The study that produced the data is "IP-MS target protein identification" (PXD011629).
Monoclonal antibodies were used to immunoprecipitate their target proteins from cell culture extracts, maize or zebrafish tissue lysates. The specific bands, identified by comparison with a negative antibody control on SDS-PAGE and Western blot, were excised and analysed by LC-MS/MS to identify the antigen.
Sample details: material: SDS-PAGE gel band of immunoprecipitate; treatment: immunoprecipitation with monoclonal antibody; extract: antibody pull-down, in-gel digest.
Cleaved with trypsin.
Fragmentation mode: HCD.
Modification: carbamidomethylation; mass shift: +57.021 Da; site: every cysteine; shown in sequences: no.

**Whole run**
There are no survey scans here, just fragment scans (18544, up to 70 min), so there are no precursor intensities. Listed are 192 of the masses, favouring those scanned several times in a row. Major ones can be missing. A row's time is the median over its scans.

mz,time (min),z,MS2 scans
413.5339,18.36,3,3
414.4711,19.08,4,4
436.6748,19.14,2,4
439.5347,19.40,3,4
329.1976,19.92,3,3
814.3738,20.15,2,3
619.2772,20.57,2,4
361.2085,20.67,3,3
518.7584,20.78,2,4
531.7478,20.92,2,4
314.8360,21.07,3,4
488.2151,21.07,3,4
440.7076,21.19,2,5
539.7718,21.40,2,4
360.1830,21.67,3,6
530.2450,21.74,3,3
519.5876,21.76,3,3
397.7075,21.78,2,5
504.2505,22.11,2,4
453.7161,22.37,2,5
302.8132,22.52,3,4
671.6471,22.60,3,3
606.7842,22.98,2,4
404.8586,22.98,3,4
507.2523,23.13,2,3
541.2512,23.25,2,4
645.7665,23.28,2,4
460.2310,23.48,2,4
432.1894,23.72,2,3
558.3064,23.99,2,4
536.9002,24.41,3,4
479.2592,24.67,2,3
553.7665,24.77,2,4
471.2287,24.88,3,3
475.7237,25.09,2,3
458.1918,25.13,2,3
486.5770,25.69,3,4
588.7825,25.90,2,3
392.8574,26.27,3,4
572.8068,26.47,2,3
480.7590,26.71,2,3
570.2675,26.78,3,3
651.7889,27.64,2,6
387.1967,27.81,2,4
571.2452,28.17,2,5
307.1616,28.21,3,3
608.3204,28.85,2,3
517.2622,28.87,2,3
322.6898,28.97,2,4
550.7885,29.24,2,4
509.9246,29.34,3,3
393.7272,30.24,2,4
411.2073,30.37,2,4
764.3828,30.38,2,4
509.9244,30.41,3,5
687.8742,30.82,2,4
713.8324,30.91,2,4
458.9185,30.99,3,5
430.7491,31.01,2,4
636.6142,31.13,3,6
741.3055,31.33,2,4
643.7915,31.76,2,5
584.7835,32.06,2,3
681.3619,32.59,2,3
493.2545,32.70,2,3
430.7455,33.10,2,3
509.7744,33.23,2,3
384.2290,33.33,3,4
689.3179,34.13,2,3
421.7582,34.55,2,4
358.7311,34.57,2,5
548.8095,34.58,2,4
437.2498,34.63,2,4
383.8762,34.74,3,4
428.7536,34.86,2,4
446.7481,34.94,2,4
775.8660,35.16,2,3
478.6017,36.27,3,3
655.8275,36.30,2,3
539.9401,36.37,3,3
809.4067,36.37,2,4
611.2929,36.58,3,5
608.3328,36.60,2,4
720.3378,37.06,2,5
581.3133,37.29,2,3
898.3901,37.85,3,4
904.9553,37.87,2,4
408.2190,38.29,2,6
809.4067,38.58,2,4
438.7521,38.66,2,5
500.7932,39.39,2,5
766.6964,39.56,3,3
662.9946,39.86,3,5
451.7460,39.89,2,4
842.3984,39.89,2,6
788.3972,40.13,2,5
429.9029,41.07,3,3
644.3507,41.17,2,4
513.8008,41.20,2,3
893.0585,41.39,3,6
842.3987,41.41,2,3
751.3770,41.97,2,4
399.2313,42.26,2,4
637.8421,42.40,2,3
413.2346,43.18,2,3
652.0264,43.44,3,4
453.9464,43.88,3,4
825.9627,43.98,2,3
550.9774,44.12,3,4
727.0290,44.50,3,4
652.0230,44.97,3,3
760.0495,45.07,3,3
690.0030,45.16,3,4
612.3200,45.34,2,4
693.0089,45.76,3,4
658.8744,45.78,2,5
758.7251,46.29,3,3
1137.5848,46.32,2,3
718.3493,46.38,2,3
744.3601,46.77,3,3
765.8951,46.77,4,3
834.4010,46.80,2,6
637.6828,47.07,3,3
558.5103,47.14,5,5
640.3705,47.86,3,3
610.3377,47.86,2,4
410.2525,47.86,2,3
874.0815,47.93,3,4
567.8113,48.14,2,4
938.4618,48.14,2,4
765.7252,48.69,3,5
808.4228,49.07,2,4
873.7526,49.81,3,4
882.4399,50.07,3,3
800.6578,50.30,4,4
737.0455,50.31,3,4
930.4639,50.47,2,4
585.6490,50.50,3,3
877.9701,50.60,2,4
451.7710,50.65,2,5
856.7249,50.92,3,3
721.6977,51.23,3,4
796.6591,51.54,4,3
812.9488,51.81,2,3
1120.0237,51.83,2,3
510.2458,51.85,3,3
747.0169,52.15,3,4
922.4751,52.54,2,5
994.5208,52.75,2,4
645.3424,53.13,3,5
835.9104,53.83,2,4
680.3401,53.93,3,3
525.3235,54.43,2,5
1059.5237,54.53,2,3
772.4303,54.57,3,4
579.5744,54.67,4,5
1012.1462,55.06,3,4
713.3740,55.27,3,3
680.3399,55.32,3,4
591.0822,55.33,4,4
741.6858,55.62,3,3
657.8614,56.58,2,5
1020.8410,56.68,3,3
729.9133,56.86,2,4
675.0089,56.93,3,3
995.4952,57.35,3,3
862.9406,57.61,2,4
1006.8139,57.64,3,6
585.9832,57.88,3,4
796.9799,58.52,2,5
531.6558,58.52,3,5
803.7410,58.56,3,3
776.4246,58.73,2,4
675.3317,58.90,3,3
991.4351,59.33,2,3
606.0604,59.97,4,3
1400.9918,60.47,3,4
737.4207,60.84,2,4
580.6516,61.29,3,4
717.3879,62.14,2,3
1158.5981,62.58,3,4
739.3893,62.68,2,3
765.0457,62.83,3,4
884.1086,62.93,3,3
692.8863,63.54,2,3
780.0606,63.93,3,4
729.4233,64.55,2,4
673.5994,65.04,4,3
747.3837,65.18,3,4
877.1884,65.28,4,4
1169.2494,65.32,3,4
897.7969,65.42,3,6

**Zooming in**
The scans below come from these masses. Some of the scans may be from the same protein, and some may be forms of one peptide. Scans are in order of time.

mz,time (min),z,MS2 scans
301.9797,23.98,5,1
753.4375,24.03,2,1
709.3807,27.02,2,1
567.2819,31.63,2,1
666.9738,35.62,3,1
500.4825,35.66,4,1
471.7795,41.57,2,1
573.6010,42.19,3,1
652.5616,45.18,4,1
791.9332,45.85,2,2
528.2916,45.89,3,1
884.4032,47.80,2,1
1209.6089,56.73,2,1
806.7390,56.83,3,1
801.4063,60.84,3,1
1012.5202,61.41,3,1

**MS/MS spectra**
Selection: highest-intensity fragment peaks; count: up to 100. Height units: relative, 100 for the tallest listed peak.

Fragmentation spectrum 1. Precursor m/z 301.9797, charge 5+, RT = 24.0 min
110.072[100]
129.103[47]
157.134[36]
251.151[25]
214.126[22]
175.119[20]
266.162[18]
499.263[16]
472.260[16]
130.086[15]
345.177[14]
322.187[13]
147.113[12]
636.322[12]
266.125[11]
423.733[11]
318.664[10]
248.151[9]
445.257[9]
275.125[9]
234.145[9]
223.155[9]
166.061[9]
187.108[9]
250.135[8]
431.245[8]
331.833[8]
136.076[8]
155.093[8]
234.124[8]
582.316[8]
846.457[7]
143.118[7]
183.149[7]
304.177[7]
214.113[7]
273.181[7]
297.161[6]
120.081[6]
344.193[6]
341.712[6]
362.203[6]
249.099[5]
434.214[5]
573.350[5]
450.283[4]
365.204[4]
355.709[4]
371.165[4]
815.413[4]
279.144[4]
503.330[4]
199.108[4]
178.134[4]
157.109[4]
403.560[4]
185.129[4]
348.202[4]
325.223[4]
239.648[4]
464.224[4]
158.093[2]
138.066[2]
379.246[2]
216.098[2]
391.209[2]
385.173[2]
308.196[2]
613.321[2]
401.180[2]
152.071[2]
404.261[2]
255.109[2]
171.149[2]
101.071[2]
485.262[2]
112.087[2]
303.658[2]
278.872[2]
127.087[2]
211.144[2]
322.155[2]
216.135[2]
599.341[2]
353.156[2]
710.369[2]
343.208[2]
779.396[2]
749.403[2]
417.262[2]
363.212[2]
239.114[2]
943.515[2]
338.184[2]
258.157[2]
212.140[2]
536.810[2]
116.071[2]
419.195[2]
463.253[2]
Peptide: LALHKPPLHHQSK
Match confidence: high
Alternatives: none in contention
Ions assigned:
- imm(Q), 101.071
- imm(H), 110.072
- y1-H2O+, 129.103
- y1-NH3+, 130.086
- y1+, 147.113
- a2+, 157.134
- int(PL-CO), 183.149
- b2+, 185.129
- int(PL), 211.144
- int(QS), 216.098
- y2-H2O+, 216.135
- int(LH-CO), 223.155
- y2+, 234.145
- y4++, 250.135
- int(LH), 251.151
- int(HQ), 266.125
- int(HK), 266.162
- b5-H2O++, 273.181
- int(HH), 275.125
- int(PPL), 308.196
- y5++, 318.664
- int(ALH), 322.187
- y3-H2O+, 344.193
- y3-NH3+, 345.177
- int(PLH), 348.202
- int(HQS), 353.156
- y3+, 362.203
- int(HKP), 363.212
- int(LHK), 379.246
- y10+++, 403.560
- b4-H2O+, 417.262
- y7++, 423.733
- int(PPLH), 445.257
- int(ALHK), 450.283
- y8-H2O++, 463.253
- y8++, 472.260
- int(PLHH), 485.262
- y4+, 499.263
- int(PPLHH), 582.316
- int(PLHHQ), 613.321
- y5+, 636.322
- int(PPLHHQ), 710.369
- y6+, 749.403
- y7+, 846.457
- y8+, 943.515

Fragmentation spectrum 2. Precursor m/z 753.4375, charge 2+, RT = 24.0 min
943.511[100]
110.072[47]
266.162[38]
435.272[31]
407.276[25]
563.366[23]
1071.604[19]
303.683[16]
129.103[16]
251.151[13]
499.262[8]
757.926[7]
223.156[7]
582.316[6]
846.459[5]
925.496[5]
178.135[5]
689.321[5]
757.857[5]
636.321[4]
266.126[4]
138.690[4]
Same neutral mass as scan 1, at another charge and at about the same time. Shared peaks include scan 1's y4+, y5+, y7+ and y8+.
Peptide: LALHKPPLHHQSK
Match confidence: fairly high
Alternatives: none in contention
Ions assigned:
- imm(H), 110.072
- y1-H2O+, 129.103
- int(LH-CO), 223.156
- int(LH), 251.151
- int(HQ), 266.126
- int(HK), 266.162
- a4+, 407.276
- b4+, 435.272
- y4+, 499.262
- b5+, 563.366
- int(PPLHH), 582.316
- y5+, 636.321
- y7+, 846.459
- y8-H2O+, 925.496
- y8+, 943.511
- y9+, 1071.604

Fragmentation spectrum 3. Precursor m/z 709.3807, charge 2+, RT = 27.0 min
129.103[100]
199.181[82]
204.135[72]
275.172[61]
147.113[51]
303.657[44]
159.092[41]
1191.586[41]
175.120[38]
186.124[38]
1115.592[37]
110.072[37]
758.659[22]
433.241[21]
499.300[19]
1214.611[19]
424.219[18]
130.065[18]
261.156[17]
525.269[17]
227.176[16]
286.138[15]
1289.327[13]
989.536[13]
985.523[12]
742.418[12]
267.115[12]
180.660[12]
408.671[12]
Peptide: KRVDATAGWSAAGK
Match confidence: fairly high
Alternatives: none in contention
Ions assigned:
- y1-H2O+, 129.103
- y1+, 147.113
- imm(W), 159.092
- y2-H2O+, 186.124
- y2+, 204.135
- y3+, 275.172
- int(VDA), 286.138
- y5+, 433.241
- b4+, 499.300
- b7+, 742.418
- b9+, 985.523

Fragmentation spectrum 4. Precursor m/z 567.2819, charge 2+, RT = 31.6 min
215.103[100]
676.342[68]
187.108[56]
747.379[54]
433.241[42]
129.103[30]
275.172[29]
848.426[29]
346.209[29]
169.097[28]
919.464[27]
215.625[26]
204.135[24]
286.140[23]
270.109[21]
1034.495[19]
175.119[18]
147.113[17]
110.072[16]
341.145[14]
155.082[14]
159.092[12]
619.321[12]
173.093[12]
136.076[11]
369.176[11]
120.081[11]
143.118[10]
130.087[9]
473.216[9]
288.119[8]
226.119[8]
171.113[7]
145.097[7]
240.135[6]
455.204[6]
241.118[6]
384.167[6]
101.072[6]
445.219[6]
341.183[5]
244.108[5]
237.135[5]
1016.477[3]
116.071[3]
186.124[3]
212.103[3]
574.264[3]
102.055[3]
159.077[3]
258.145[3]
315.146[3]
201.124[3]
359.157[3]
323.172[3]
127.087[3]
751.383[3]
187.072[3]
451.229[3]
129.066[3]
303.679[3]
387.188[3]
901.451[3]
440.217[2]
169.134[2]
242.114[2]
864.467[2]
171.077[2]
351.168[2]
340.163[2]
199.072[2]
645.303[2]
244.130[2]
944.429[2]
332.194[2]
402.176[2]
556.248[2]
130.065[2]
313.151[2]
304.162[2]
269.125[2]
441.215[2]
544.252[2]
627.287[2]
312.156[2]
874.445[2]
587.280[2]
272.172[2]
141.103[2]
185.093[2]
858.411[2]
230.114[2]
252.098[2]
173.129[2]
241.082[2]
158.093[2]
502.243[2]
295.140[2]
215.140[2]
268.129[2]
Against scan 3, the neutral mass is about 284.20 Da lighter. Shared peaks include scan 3's y1+, y2+, y3+ and y5+. Moved by the same mass: scan 3's b4+ to 215.103 (b2+ here).
Peptide: VDATAGWSAAGK
Match confidence: high
Alternatives: none in contention
Ions assigned:
- int(AG-CO), 101.072
- int(AG), 129.066
- y1-H2O+, 129.103
- y1-NH3+, 130.087
- int(AT-CO), 145.097
- y1+, 147.113
- int(AT-H2O), 155.082
- int(SA), 159.077
- imm(W), 159.092
- int(AT), 173.093
- y2-H2O+, 186.124
- int(DA), 187.072
- a2+, 187.108
- y2+, 204.135
- int(TAG-H2O), 212.103
- b2+, 215.103
- int(ATA-H2O), 226.119
- int(TAG), 230.114
- int(GW), 244.108
- int(ATA), 244.130
- a3+, 258.145
- b3-H2O+, 268.129
- int(DAT-H2O), 270.109
- y3+, 275.172
- b3+, 286.140
- int(DAT), 288.119
- int(AGW), 315.146
- y4+, 346.209
- int(DATA), 359.157
- b4-H2O+, 369.176
- b4+, 387.188
- int(AGWS), 402.176
- y5+, 433.241
- b5-H2O+, 440.217
- y10-H2O++, 451.229
- y6+, 619.321
- y7+, 676.342
- y8+, 747.379
- y9+, 848.426
- y10-H2O+, 901.451
- y10+, 919.464
- y11-H2O+, 1016.477
- y11+, 1034.495

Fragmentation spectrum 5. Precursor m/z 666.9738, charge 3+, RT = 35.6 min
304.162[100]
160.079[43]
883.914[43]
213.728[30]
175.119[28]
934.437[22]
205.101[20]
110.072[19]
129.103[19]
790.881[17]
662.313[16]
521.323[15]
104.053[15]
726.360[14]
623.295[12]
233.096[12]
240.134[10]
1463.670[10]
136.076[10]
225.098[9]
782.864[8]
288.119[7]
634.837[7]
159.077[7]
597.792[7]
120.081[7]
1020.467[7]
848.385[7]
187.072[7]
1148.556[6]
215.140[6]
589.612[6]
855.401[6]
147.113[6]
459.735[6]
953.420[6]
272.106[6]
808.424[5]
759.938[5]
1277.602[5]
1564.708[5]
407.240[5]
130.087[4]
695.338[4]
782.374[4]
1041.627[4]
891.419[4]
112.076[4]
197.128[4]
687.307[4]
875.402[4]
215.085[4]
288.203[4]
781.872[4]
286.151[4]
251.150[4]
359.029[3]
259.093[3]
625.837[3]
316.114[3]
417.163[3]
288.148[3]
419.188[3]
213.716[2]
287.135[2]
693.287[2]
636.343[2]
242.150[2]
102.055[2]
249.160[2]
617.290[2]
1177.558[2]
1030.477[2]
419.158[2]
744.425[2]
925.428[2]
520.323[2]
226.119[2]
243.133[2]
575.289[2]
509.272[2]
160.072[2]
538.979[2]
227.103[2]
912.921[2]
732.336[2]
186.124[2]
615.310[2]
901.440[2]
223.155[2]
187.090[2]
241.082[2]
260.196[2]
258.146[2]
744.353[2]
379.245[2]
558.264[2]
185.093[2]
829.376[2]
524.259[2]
Peptide: MTGEEKEFETIERDER
Match confidence: high
Alternatives: none in contention
Ions assigned:
- imm(E), 102.055
- imm(M), 104.053
- imm(F), 120.081
- int(TG), 159.077
- y1+, 175.119
- int(GE), 187.072
- int(TI-H2O), 197.128
- a2+, 205.101
- b2-H2O+, 215.085
- int(TI), 215.140
- b2+, 233.096
- int(EK-H2O), 240.134
- int(EE-H2O), 241.082
- int(IE), 243.133
- int(EK), 258.146
- int(EE), 259.093
- b3-H2O+, 272.106
- y2-H2O+, 286.151
- y2-NH3+, 287.135
- int(TGE), 288.119
- y4++, 288.148
- y2+, 304.162
- int(GEE), 316.114
- int(TGEE), 417.163
- b4+, 419.158
- y3+, 419.188
- y7++, 459.735
- y8++, 524.259
- y4-NH3+, 558.264
- y4+, 575.289
- y14+++, 589.612
- y9++, 597.792
- y15+++, 623.295
- y10++, 662.313
- y5-NH3+, 687.307
- y11++, 726.360
- y12-NH3++, 782.374
- b14++, 848.385
- y13++, 855.401
- y14-NH3++, 875.402
- y14++, 883.914
- y7-NH3+, 901.440
- y15-H2O++, 925.428
- y15++, 934.437
- y8-NH3+, 1030.477
- y9-NH3+, 1177.558

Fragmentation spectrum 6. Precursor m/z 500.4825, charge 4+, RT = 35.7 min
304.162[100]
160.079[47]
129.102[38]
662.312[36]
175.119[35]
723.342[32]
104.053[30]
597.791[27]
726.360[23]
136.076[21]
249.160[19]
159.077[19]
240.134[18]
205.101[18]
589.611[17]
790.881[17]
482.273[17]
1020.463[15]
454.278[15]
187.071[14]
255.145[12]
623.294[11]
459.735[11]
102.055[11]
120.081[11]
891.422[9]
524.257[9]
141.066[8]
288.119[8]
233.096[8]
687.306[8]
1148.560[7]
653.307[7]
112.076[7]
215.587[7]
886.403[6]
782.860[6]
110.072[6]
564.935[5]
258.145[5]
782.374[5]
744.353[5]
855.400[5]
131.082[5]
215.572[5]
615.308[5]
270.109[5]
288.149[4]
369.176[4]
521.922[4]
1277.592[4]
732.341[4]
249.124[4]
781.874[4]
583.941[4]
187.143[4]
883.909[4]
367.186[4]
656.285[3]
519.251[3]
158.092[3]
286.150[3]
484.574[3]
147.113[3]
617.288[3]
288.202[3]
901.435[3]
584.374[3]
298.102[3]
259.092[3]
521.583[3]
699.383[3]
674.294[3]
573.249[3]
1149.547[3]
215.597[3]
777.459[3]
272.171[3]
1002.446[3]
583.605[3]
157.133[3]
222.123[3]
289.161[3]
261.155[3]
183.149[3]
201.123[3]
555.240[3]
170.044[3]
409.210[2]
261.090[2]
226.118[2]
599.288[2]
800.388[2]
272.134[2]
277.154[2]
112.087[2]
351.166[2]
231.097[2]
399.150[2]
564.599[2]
Same neutral mass as scan 5, in a different charge state and at about the same time. Shared peaks include that scan's y8++, y9++, y10++, y11++, y13++, y14++, y14+++ and y15+++.
Peptide: MTGEEKEFETIERDER
Match confidence: high
Alternatives: none in contention
Ions assigned:
- imm(E), 102.055
- imm(M), 104.053
- imm(R-NH3), 112.087
- imm(F), 120.081
- int(TG-CO), 131.082
- int(TG-H2O), 141.066
- y1-NH3+, 158.092
- int(TG), 159.077
- y1+, 175.119
- int(GE), 187.071
- a2+, 205.101
- int(ET), 231.097
- b2+, 233.096
- int(EK-H2O), 240.134
- int(EK), 258.145
- int(EE), 259.092
- int(TGE-H2O), 270.109
- int(RD), 272.134
- y2-H2O+, 286.150
- int(TGE), 288.119
- y4++, 288.149
- y2+, 304.162
- y6++, 409.210
- y7++, 459.735
- y11+++, 484.574
- y8++, 524.257
- y14+++, 589.611
- y9++, 597.791
- y15+++, 623.294
- y10-H2O++, 653.307
- y10++, 662.312
- y5-NH3+, 687.306
- y11++, 726.360
- y12-NH3++, 782.374
- y6-NH3+, 800.388
- y13++, 855.400
- y14++, 883.909
- y7-NH3+, 901.435

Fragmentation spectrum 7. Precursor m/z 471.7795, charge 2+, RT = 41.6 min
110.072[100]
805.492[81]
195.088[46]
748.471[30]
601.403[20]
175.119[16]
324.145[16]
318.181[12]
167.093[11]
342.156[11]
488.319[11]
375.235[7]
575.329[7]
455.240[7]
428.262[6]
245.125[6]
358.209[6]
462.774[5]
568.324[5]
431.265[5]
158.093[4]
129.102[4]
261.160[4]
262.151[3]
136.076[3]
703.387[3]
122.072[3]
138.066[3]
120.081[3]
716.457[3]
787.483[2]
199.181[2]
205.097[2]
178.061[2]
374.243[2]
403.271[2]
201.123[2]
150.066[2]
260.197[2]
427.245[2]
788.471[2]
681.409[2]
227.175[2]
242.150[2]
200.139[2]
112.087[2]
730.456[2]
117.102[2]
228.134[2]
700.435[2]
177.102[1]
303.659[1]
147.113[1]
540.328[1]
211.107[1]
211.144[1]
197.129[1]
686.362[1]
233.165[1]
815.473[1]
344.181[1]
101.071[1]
Peptide: HGFLILSR
Match confidence: high
Alternatives: none in contention
Ions assigned:
- imm(H), 110.072
- imm(R-NH3), 112.087
- imm(F), 120.081
- y1-NH3+, 158.093
- a2+, 167.093
- y1+, 175.119
- int(GF-CO), 177.102
- b2+, 195.088
- int(LI-CO), 199.181
- int(LS), 201.123
- int(GF), 205.097
- int(LI), 227.175
- int(FL-CO), 233.165
- y2-NH3+, 245.125
- int(FL), 261.160
- y2+, 262.151
- int(GFL), 318.181
- b3-H2O+, 324.145
- b3+, 342.156
- y3-NH3+, 358.209
- int(FLI), 374.243
- y3+, 375.235
- a4+, 427.245
- int(GFLI), 431.265
- b4+, 455.240
- precursor-H2O++, 462.774
- y4+, 488.319
- a5+, 540.328
- b5+, 568.324
- y5+, 601.403
- b6+, 681.409
- y6-H2O+, 730.456
- y6+, 748.471
- y7-H2O+, 787.483
- y7-NH3+, 788.471
- y7+, 805.492

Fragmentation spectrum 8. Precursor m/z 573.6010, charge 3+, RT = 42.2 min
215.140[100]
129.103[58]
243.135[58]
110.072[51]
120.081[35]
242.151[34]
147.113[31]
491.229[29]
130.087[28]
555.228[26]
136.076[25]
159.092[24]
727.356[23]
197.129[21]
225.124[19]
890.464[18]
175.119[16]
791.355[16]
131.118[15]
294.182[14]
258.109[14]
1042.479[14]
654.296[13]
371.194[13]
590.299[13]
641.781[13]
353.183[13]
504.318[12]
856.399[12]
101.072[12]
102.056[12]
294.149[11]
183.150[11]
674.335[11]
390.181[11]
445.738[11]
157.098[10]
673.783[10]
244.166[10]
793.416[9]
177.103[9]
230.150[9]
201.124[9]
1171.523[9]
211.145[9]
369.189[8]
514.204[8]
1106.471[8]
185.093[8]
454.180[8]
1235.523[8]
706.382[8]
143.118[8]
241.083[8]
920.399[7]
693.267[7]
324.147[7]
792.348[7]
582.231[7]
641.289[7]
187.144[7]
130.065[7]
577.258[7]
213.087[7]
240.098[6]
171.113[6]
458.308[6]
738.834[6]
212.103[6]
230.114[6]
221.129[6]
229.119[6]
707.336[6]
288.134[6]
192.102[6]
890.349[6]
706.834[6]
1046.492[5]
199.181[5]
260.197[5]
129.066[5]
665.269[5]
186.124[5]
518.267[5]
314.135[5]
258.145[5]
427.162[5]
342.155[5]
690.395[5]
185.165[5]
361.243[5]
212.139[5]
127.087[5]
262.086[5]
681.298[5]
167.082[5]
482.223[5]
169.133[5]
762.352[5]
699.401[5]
Peptide: IELQEWEHVTCM(+15.99)K
Match confidence: high
Alternatives: none in contention
Ions assigned:
- imm(Q), 101.072
- imm(E), 102.056
- imm(H), 110.072
- y1-H2O+, 129.103
- y1-NH3+, 130.087
- y1+, 147.113
- imm(W), 159.092
- a2+, 215.140
- b2-H2O+, 225.124
- y2-CH4SO+, 230.150
- b2+, 243.135
- y2+, 294.149
- int(ELQ-H2O), 353.183
- int(ELQ), 371.194
- y3-CH4SO+, 390.181
- y3+, 454.180
- y4-CH4SO+, 491.229
- y4+, 555.228
- int(EWEH), 582.231
- y5-CH4SO+, 590.299
- y5+, 654.296
- y10-NH3++, 673.783
- y11-CH4SO++, 706.834
- y11-CH4SO++ iso1, 707.336
- y6-CH4SO+, 727.356
- y11++, 738.834
- y6+, 791.355
- y7-CH4SO+, 856.399
- y7+, 920.399
- y8-CH4SO+, 1042.479
- y8+, 1106.471
- y9-CH4SO+, 1171.523
- y9+, 1235.523

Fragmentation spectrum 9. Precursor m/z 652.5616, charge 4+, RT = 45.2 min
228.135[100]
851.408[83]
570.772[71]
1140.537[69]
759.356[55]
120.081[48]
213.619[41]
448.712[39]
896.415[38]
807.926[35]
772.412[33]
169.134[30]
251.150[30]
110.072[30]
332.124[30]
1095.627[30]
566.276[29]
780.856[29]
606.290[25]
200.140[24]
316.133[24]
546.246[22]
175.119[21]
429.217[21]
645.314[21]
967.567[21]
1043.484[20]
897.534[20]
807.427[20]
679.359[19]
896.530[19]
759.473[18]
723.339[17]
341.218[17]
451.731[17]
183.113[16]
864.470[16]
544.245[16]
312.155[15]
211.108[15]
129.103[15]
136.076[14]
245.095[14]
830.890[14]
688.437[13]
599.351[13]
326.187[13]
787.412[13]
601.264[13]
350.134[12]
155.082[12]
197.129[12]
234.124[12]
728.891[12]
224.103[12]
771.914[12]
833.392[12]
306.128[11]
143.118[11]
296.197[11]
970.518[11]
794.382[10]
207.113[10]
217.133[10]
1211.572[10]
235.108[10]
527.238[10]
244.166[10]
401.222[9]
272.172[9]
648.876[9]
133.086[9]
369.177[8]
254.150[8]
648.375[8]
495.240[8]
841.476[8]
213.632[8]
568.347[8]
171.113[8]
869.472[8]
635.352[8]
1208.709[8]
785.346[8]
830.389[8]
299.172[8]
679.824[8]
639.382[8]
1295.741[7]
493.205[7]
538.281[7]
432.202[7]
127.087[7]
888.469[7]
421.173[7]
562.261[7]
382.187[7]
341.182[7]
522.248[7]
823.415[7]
Peptide: LHPM(+15.99)AIDGPVDSFAPFHNVNCPR
Match confidence: high
Alternatives: none in contention
Ions assigned:
- imm(H), 110.072
- imm(F), 120.081
- int(GP-CO), 127.087
- int(GP), 155.082
- int(PV-CO), 169.134
- y1+, 175.119
- int(PV), 197.129
- int(SF-CO), 207.113
- int(SF), 235.108
- int(PM(+15.99)), 245.095
- b2+, 251.150
- int(GPV), 254.150
- y2+, 272.172
- int(PVD), 312.155
- int(PM(+15.99)A), 316.133
- int(DSF-H2O), 332.124
- int(DSF), 350.134
- int(DGPV), 369.177
- int(PFH), 382.187
- int(DSFA), 421.173
- int(PM(+15.99)AI), 429.217
- y3+, 432.202
- y7++, 448.712
- b4+, 495.240
- y8++, 522.248
- a5+, 538.281
- int(PM(+15.99)AID), 544.245
- y4+, 546.246
- y9-NH3++, 562.261
- b5+, 566.276
- y9++, 570.772
- int(PM(+15.99)AIDG), 601.264
- y10++, 606.290
- y5+, 645.314
- b6+, 679.359
- y11++, 679.824
- y12++, 723.339
- y6+, 759.356
- y13++, 780.856
- b8-CH4SO+, 787.412
- b7+, 794.382
- a8+, 823.415
- y14++, 830.389
- y14++ iso1, 830.890
- b8-H2O+, 833.392
- b8+, 851.408
- y7+, 896.415
- y8+, 1043.484
- y9+, 1140.537
- y10+, 1211.572
Looks chimeric with: INIASCSLGAAHASVILTR (3+, m/z 652.02): b2+ 228.135, b3+ 341.218, y6+ 688.437, y7+ 759.473, y8+ 896.530, y9+ 967.567, y11+ 1095.627, y12+ 1208.709, y13+ 1295.741

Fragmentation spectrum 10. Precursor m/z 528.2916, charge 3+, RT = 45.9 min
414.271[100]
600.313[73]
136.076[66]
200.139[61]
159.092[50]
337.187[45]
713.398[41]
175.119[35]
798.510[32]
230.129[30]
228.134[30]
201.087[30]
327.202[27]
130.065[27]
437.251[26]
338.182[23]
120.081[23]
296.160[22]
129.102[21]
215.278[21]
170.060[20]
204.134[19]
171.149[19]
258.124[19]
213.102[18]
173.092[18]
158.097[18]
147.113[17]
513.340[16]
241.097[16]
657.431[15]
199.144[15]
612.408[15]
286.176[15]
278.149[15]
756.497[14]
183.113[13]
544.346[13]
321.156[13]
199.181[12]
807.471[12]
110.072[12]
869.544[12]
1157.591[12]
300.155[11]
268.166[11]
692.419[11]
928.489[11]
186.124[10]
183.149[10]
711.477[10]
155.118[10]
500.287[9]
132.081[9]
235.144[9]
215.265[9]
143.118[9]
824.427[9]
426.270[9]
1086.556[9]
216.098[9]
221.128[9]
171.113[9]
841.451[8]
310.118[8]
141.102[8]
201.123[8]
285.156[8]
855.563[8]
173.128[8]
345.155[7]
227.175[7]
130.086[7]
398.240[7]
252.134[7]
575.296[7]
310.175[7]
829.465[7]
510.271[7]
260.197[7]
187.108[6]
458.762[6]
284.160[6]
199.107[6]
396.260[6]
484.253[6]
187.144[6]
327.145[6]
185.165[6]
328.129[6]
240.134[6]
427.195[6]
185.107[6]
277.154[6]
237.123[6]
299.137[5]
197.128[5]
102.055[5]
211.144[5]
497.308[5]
Peptide: NLVVAGTSQLYVYR
Match confidence: high
Alternatives: none in contention
Ions assigned:
- imm(Y), 136.076
- y1+, 175.119
- a2+, 200.139
- b2+, 228.134
- b3-NH3+, 310.175
- y2-NH3+, 321.156
- b3+, 327.202
- y2+, 338.182
- b4+, 426.270
- y3+, 437.251
- b5+, 497.308
- y4+, 600.313
- y5+, 713.398
- y6-NH3+, 824.427
- y6+, 841.451
- y7+, 928.489
- y9+, 1086.556
- y10+, 1157.591

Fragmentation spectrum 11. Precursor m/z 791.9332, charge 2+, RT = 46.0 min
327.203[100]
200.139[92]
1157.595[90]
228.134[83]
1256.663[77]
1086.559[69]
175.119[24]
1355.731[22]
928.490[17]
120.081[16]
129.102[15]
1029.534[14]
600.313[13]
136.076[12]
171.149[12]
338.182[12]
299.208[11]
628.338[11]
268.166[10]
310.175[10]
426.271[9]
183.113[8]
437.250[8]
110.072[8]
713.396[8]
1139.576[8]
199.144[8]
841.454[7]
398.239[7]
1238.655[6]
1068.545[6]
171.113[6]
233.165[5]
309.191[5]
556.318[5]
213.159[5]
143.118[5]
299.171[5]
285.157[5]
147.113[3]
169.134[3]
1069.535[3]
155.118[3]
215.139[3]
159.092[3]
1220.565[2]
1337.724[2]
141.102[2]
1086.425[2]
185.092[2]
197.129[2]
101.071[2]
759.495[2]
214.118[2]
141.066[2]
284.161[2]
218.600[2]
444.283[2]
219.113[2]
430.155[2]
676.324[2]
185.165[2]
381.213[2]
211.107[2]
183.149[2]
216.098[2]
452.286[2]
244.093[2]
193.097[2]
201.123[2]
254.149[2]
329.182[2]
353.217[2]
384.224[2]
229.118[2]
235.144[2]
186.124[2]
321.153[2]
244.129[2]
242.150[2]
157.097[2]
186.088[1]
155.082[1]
Same neutral mass as scan 10, at another charge and at about the same time. The peaks in common include scan 10's y2+, y3+, y4+, y5+, y6+, y7+, y9+ and y10+.
Peptide: NLVVAGTSQLYVYR
Match confidence: high
Alternatives: none in contention
Ions assigned:
- imm(Q), 101.071
- imm(Y), 136.076
- int(VA-CO), 143.118
- int(VA), 171.113
- int(VV-CO), 171.149
- y1+, 175.119
- int(LV-CO), 185.165
- int(VV), 199.144
- a2+, 200.139
- b2-NH3+, 211.107
- int(LV), 213.159
- int(SQ), 216.098
- b2+, 228.134
- int(QL), 242.150
- a3+, 299.208
- b3-H2O+, 309.191
- b3-NH3+, 310.175
- y2-NH3+, 321.153
- b3+, 327.203
- int(SQL), 329.182
- y2+, 338.182
- b4+, 426.271
- y3+, 437.250
- y4+, 600.313
- y5+, 713.396
- y6+, 841.454
- y7+, 928.490
- y8+, 1029.534
- y9-H2O+, 1068.545
- y9-NH3+, 1069.535
- y9+, 1086.559
- y10-H2O+, 1139.576
- y10+, 1157.595
- y11-H2O+, 1238.655
- y11+, 1256.663
- y12-H2O+, 1337.724
- y12+, 1355.731

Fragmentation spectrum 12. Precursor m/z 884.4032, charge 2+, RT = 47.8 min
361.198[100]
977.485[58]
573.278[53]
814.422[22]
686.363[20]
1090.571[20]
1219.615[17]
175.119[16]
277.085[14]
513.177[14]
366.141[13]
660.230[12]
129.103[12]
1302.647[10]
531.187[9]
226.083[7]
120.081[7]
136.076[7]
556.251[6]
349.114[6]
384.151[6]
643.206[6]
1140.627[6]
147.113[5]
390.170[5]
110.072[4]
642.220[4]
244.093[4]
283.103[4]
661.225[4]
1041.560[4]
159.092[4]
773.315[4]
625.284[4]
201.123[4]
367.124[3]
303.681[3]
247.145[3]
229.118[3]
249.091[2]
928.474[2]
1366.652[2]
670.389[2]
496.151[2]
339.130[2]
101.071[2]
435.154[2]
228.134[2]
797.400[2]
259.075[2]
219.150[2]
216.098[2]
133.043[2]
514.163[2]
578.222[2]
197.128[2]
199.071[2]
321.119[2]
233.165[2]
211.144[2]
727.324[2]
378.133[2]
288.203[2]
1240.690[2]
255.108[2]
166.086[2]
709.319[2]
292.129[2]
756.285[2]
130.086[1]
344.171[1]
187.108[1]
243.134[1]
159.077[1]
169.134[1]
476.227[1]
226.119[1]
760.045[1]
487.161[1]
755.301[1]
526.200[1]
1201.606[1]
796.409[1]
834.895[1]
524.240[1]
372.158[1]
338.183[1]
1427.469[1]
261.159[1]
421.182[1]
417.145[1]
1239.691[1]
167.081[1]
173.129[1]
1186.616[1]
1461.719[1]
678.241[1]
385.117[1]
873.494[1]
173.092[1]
Peptide: ENGTM(+15.99)EIYQLPDWR
Match confidence: high
Alternatives: none in contention
Ions assigned:
- imm(Q), 101.071
- imm(Y), 136.076
- int(GT), 159.077
- imm(W), 159.092
- y1+, 175.119
- int(LP), 211.144
- a2+, 216.098
- b2-H2O+, 226.083
- int(EI), 243.134
- b2+, 244.093
- int(TM(+15.99)), 249.091
- int(M(+15.99)E-H2O), 259.075
- int(M(+15.99)E), 277.085
- b3-H2O+, 283.103
- int(YQ), 292.129
- y2-NH3+, 344.171
- y2+, 361.198
- int(M(+15.99)EI-H2O), 372.158
- int(TM(+15.99)E), 378.133
- b4-H2O+, 384.151
- int(M(+15.99)EI), 390.170
- int(GTM(+15.99)E), 435.154
- y3+, 476.227
- b5-H2O+, 531.187
- y4-NH3+, 556.251
- y4+, 573.278
- b6-H2O+, 660.230
- b6+, 678.241
- y5+, 686.363
- b7-CH4SO+, 727.324
- b7-H2O+, 773.315
- y6-H2O+, 796.409
- y6-NH3+, 797.400
- y6+, 814.422
- y7+, 977.485
- y8+, 1090.571
- y9-H2O+, 1201.606
- y9+, 1219.615
- y10-CH4SO+, 1302.647
- y10+, 1366.652

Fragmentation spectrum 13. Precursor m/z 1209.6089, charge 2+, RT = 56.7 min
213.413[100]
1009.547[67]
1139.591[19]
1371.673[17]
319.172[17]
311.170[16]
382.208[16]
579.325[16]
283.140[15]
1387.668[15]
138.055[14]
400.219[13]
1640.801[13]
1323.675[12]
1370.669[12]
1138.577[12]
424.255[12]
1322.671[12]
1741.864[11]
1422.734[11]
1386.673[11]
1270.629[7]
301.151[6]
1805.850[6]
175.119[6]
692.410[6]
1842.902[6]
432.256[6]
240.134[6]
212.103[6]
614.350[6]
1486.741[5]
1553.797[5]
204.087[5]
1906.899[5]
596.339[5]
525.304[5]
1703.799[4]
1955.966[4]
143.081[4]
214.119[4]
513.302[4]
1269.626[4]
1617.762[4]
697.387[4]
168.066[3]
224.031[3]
Peptide: AAASVLTTSM(+15.99)VTMEPGYLFLGSR
Match confidence: fairly high
Alternatives: none in contention
Ions assigned:
- b2+, 143.081
- y1+, 175.119
- b3+, 214.119
- b4-H2O+, 283.140
- b4+, 301.151
- y3+, 319.172
- b5-H2O+, 382.208
- b5+, 400.219
- y4+, 432.256
- b6+, 513.302
- y5+, 579.325
- b7-H2O+, 596.339
- b7+, 614.350
- y6+, 692.410
- b8-H2O+, 697.387
- y9+, 1009.547
- y11+, 1269.626
- y12+, 1370.669
- y12+ iso1, 1371.673
- y15+, 1703.799

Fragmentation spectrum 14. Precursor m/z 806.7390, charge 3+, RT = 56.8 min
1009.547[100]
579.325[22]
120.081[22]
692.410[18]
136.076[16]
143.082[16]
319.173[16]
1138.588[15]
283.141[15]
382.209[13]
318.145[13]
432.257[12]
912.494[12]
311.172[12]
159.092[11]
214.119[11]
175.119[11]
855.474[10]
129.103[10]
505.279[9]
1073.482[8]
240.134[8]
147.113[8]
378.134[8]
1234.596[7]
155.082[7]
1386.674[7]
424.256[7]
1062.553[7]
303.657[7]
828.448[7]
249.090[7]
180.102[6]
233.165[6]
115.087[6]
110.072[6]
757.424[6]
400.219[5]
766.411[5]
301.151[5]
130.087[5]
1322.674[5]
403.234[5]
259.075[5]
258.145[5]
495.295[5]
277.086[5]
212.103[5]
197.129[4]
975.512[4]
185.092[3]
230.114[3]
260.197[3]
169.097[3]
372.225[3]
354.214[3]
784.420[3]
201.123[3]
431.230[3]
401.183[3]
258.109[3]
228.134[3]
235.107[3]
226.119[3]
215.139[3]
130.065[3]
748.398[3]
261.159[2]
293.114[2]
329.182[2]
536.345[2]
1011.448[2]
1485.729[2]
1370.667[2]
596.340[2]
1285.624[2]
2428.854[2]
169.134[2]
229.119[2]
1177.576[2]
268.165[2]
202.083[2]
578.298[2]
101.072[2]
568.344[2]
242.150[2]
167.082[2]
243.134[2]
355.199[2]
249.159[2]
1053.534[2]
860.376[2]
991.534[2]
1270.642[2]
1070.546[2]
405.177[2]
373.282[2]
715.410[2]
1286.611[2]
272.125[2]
The same neutral mass as scan 13, at another charge and at about the same time. A modification may sit on another residue here, which would move the fragments between the two sites. Recurring here: scan 13's b4+, b5+, y1+, y3+, y4+, y5+, y6+ and y9+.
Peptide: AAASVLTTSMVTM(+15.99)EPGYLFLGSR
Match confidence: high
Alternatives: none in contention
Ions assigned:
- a2+, 115.087
- imm(F), 120.081
- imm(Y), 136.076
- b2+, 143.082
- int(PG), 155.082
- y1+, 175.119
- int(LT-H2O), 197.129
- int(VT), 201.123
- int(AAS-H2O), 212.103
- b3+, 214.119
- int(LT), 215.139
- int(AAS), 230.114
- int(LF-CO), 233.165
- int(ASV-H2O), 240.134
- int(TM(+15.99)), 249.090
- int(ASV), 258.145
- int(M(+15.99)E-H2O), 259.075
- int(LF), 261.159
- int(M(+15.99)E), 277.086
- b4-H2O+, 283.141
- b4+, 301.151
- int(PGY), 318.145
- y3+, 319.173
- int(AASV), 329.182
- a5+, 372.225
- int(TM(+15.99)E), 378.134
- b5-H2O+, 382.209
- b5+, 400.219
- int(PGYL), 431.230
- y4+, 432.257
- b6-H2O+, 495.295
- y9++, 505.279
- int(PGYLF), 578.298
- y5+, 579.325
- b7-H2O+, 596.340
- y6+, 692.410
- b9-H2O+, 784.420
- y7+, 855.474
- y8+, 912.494
- y9-H2O+, 991.534
- y9+, 1009.547
- y10+, 1138.588
- y11+, 1285.624
- y12-CH4SO+, 1322.674
- y12+, 1386.674
- y13+, 1485.729

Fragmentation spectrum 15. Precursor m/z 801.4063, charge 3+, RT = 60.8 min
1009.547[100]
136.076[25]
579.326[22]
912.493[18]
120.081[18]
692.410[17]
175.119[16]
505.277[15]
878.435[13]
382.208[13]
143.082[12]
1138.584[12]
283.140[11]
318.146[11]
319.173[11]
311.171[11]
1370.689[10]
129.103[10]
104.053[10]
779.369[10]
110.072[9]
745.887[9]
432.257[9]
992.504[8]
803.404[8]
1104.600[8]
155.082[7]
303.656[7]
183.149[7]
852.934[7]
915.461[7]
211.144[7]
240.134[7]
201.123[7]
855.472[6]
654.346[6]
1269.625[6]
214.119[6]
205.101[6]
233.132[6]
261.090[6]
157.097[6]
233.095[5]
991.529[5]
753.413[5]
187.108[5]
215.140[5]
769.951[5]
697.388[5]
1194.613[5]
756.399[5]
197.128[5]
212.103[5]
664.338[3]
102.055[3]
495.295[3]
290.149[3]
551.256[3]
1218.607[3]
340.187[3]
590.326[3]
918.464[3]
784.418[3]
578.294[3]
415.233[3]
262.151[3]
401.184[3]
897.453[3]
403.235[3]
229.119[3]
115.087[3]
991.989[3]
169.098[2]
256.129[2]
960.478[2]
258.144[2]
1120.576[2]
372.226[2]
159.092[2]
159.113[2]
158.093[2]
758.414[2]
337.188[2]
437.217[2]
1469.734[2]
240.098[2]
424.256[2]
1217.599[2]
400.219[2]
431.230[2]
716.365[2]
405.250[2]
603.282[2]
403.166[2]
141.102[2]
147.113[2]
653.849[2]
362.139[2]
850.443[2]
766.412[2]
Relative to scan 14, the neutral mass is about 16.00 Da lighter. The peaks in common include that scan's y4+, y5+, y6+, y7+, y8+, y9+, y9++ and y10+. Moved by the same mass: scan 14's y11+ to 1269.625, y12+ to 1370.689, y13+ to 1469.734.
Peptide: AAASVLTTSMVTMEPGYLFLGSR
Match confidence: high
Alternatives: none in contention
Ions assigned:
- imm(E), 102.055
- imm(M), 104.053
- a2+, 115.087
- imm(F), 120.081
- imm(Y), 136.076
- b2+, 143.082
- int(PG), 155.082
- y1-NH3+, 158.093
- int(SV-CO), 159.113
- int(SV-H2O), 169.098
- y1+, 175.119
- int(SV), 187.108
- int(LT-H2O), 197.128
- int(VT), 201.123
- int(TM-CO), 205.101
- b3+, 214.119
- int(LT), 215.140
- int(TM), 233.095
- int(ASV-H2O), 240.134
- int(ASV), 258.144
- int(ME), 261.090
- y2+, 262.151
- b4-H2O+, 283.140
- int(SMV), 318.146
- y3+, 319.173
- int(TME), 362.139
- a5+, 372.226
- b5-H2O+, 382.208
- b5+, 400.219
- y4-NH3+, 415.233
- int(PGYL), 431.230
- y4+, 432.257
- b6-H2O+, 495.295
- y9++, 505.277
- int(PGYLF), 578.294
- y5+, 579.326
- y6+, 692.410
- b8-H2O+, 697.388
- b9-H2O+, 784.418
- y7+, 855.472
- y8+, 912.493
- b10-H2O+, 915.461
- y9-H2O+, 991.529
- y9+, 1009.547
- y10-H2O+, 1120.576
- y10+, 1138.584
- y11+, 1269.625
- y12+, 1370.689
- y13+, 1469.734

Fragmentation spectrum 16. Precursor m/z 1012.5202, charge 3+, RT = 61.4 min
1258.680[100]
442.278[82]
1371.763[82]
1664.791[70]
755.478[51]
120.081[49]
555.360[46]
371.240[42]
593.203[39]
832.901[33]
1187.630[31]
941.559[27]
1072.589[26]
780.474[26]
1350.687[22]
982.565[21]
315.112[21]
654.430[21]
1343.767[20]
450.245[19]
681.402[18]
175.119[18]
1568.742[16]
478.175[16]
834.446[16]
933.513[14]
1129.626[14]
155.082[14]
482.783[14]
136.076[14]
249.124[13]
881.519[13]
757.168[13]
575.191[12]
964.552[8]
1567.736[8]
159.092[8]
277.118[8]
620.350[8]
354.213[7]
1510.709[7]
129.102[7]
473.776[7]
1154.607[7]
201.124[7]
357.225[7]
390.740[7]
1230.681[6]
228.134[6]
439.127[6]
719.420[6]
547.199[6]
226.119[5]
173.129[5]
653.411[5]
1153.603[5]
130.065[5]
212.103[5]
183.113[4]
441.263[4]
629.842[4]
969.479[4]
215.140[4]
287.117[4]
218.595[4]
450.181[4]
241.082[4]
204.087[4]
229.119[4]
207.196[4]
Peptide: SIRPQVVTTFELPGCYDMWTVIAPVR
Match confidence: high
Alternatives: none in contention
Ions assigned:
- imm(F), 120.081
- imm(Y), 136.076
- int(PG), 155.082
- imm(W), 159.092
- a2+, 173.129
- y1+, 175.119
- b2-H2O+, 183.113
- b2+, 201.124
- int(PQ), 226.119
- int(QV), 228.134
- int(TF), 249.124
- int(FE), 277.118
- int(PGC), 315.112
- y3-NH3+, 354.213
- b3+, 357.225
- y3+, 371.240
- b7++, 390.740
- int(CYD), 439.127
- b8++, 441.263
- y4+, 442.278
- int(PGCY), 478.175
- b9-H2O++, 482.783
- y5+, 555.360
- int(PGCYD), 593.203
- b11++, 629.842
- a6+, 653.411
- y6+, 654.430
- b6+, 681.402
- y7+, 755.478
- b7+, 780.474
- y14++, 832.901
- b8+, 881.519
- y8+, 941.559
- b9-H2O+, 964.552
- b9+, 982.565
- y9+, 1072.589
- b10+, 1129.626
- y10+, 1187.630
- a11+, 1230.681
- b11+, 1258.680
- a12+, 1343.767
- y11+, 1350.687
- b12+, 1371.763
- y12+, 1510.709
- y13+, 1567.736
- y14+, 1664.791

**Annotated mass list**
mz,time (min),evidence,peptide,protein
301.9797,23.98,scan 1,LALHKPPLHHQSK,CPSF1
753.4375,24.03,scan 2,LALHKPPLHHQSK,CPSF1
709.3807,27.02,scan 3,KRVDATAGWSAAGK,CPSF1
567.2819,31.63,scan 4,VDATAGWSAAGK,CPSF1
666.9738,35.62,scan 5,MTGEEKEFETIERDER,CPSF1
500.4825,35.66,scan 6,MTGEEKEFETIERDER,CPSF1
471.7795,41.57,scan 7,HGFLILSR,CPSF1
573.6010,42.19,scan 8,IELQEWEHVTCM(+15.99)K,CPSF1
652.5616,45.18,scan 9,LHPM(+15.99)AIDGPVDSFAPFHNVNCPR,CPSF1
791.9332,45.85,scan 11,NLVVAGTSQLYVYR,CPSF1
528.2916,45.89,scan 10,NLVVAGTSQLYVYR,CPSF1
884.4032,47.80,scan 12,ENGTM(+15.99)EIYQLPDWR,CPSF1
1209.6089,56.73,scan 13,AAASVLTTSM(+15.99)VTMEPGYLFLGSR,CPSF1
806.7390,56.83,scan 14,AAASVLTTSMVTM(+15.99)EPGYLFLGSR,CPSF1
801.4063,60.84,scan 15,AAASVLTTSMVTMEPGYLFLGSR,CPSF1
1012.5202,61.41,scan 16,SIRPQVVTTFELPGCYDMWTVIAPVR,CPSF1

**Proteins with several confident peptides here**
- Scans 1, 2, 3, 4, 5, 6, 7, 8, 9, 10, 11, 12, 13, 14, 15 and 16: 11 peptides of Cleavage and polyadenylation specificity factor subunit 1 (CPSF1, Q10570, Homo sapiens). These scans cover residues 29-42, 365-387, 422-435, 518-543, 572-579, 682-694, 790-803, 963-985, 1050-1065 and 1092-1104 of its 1443 residues.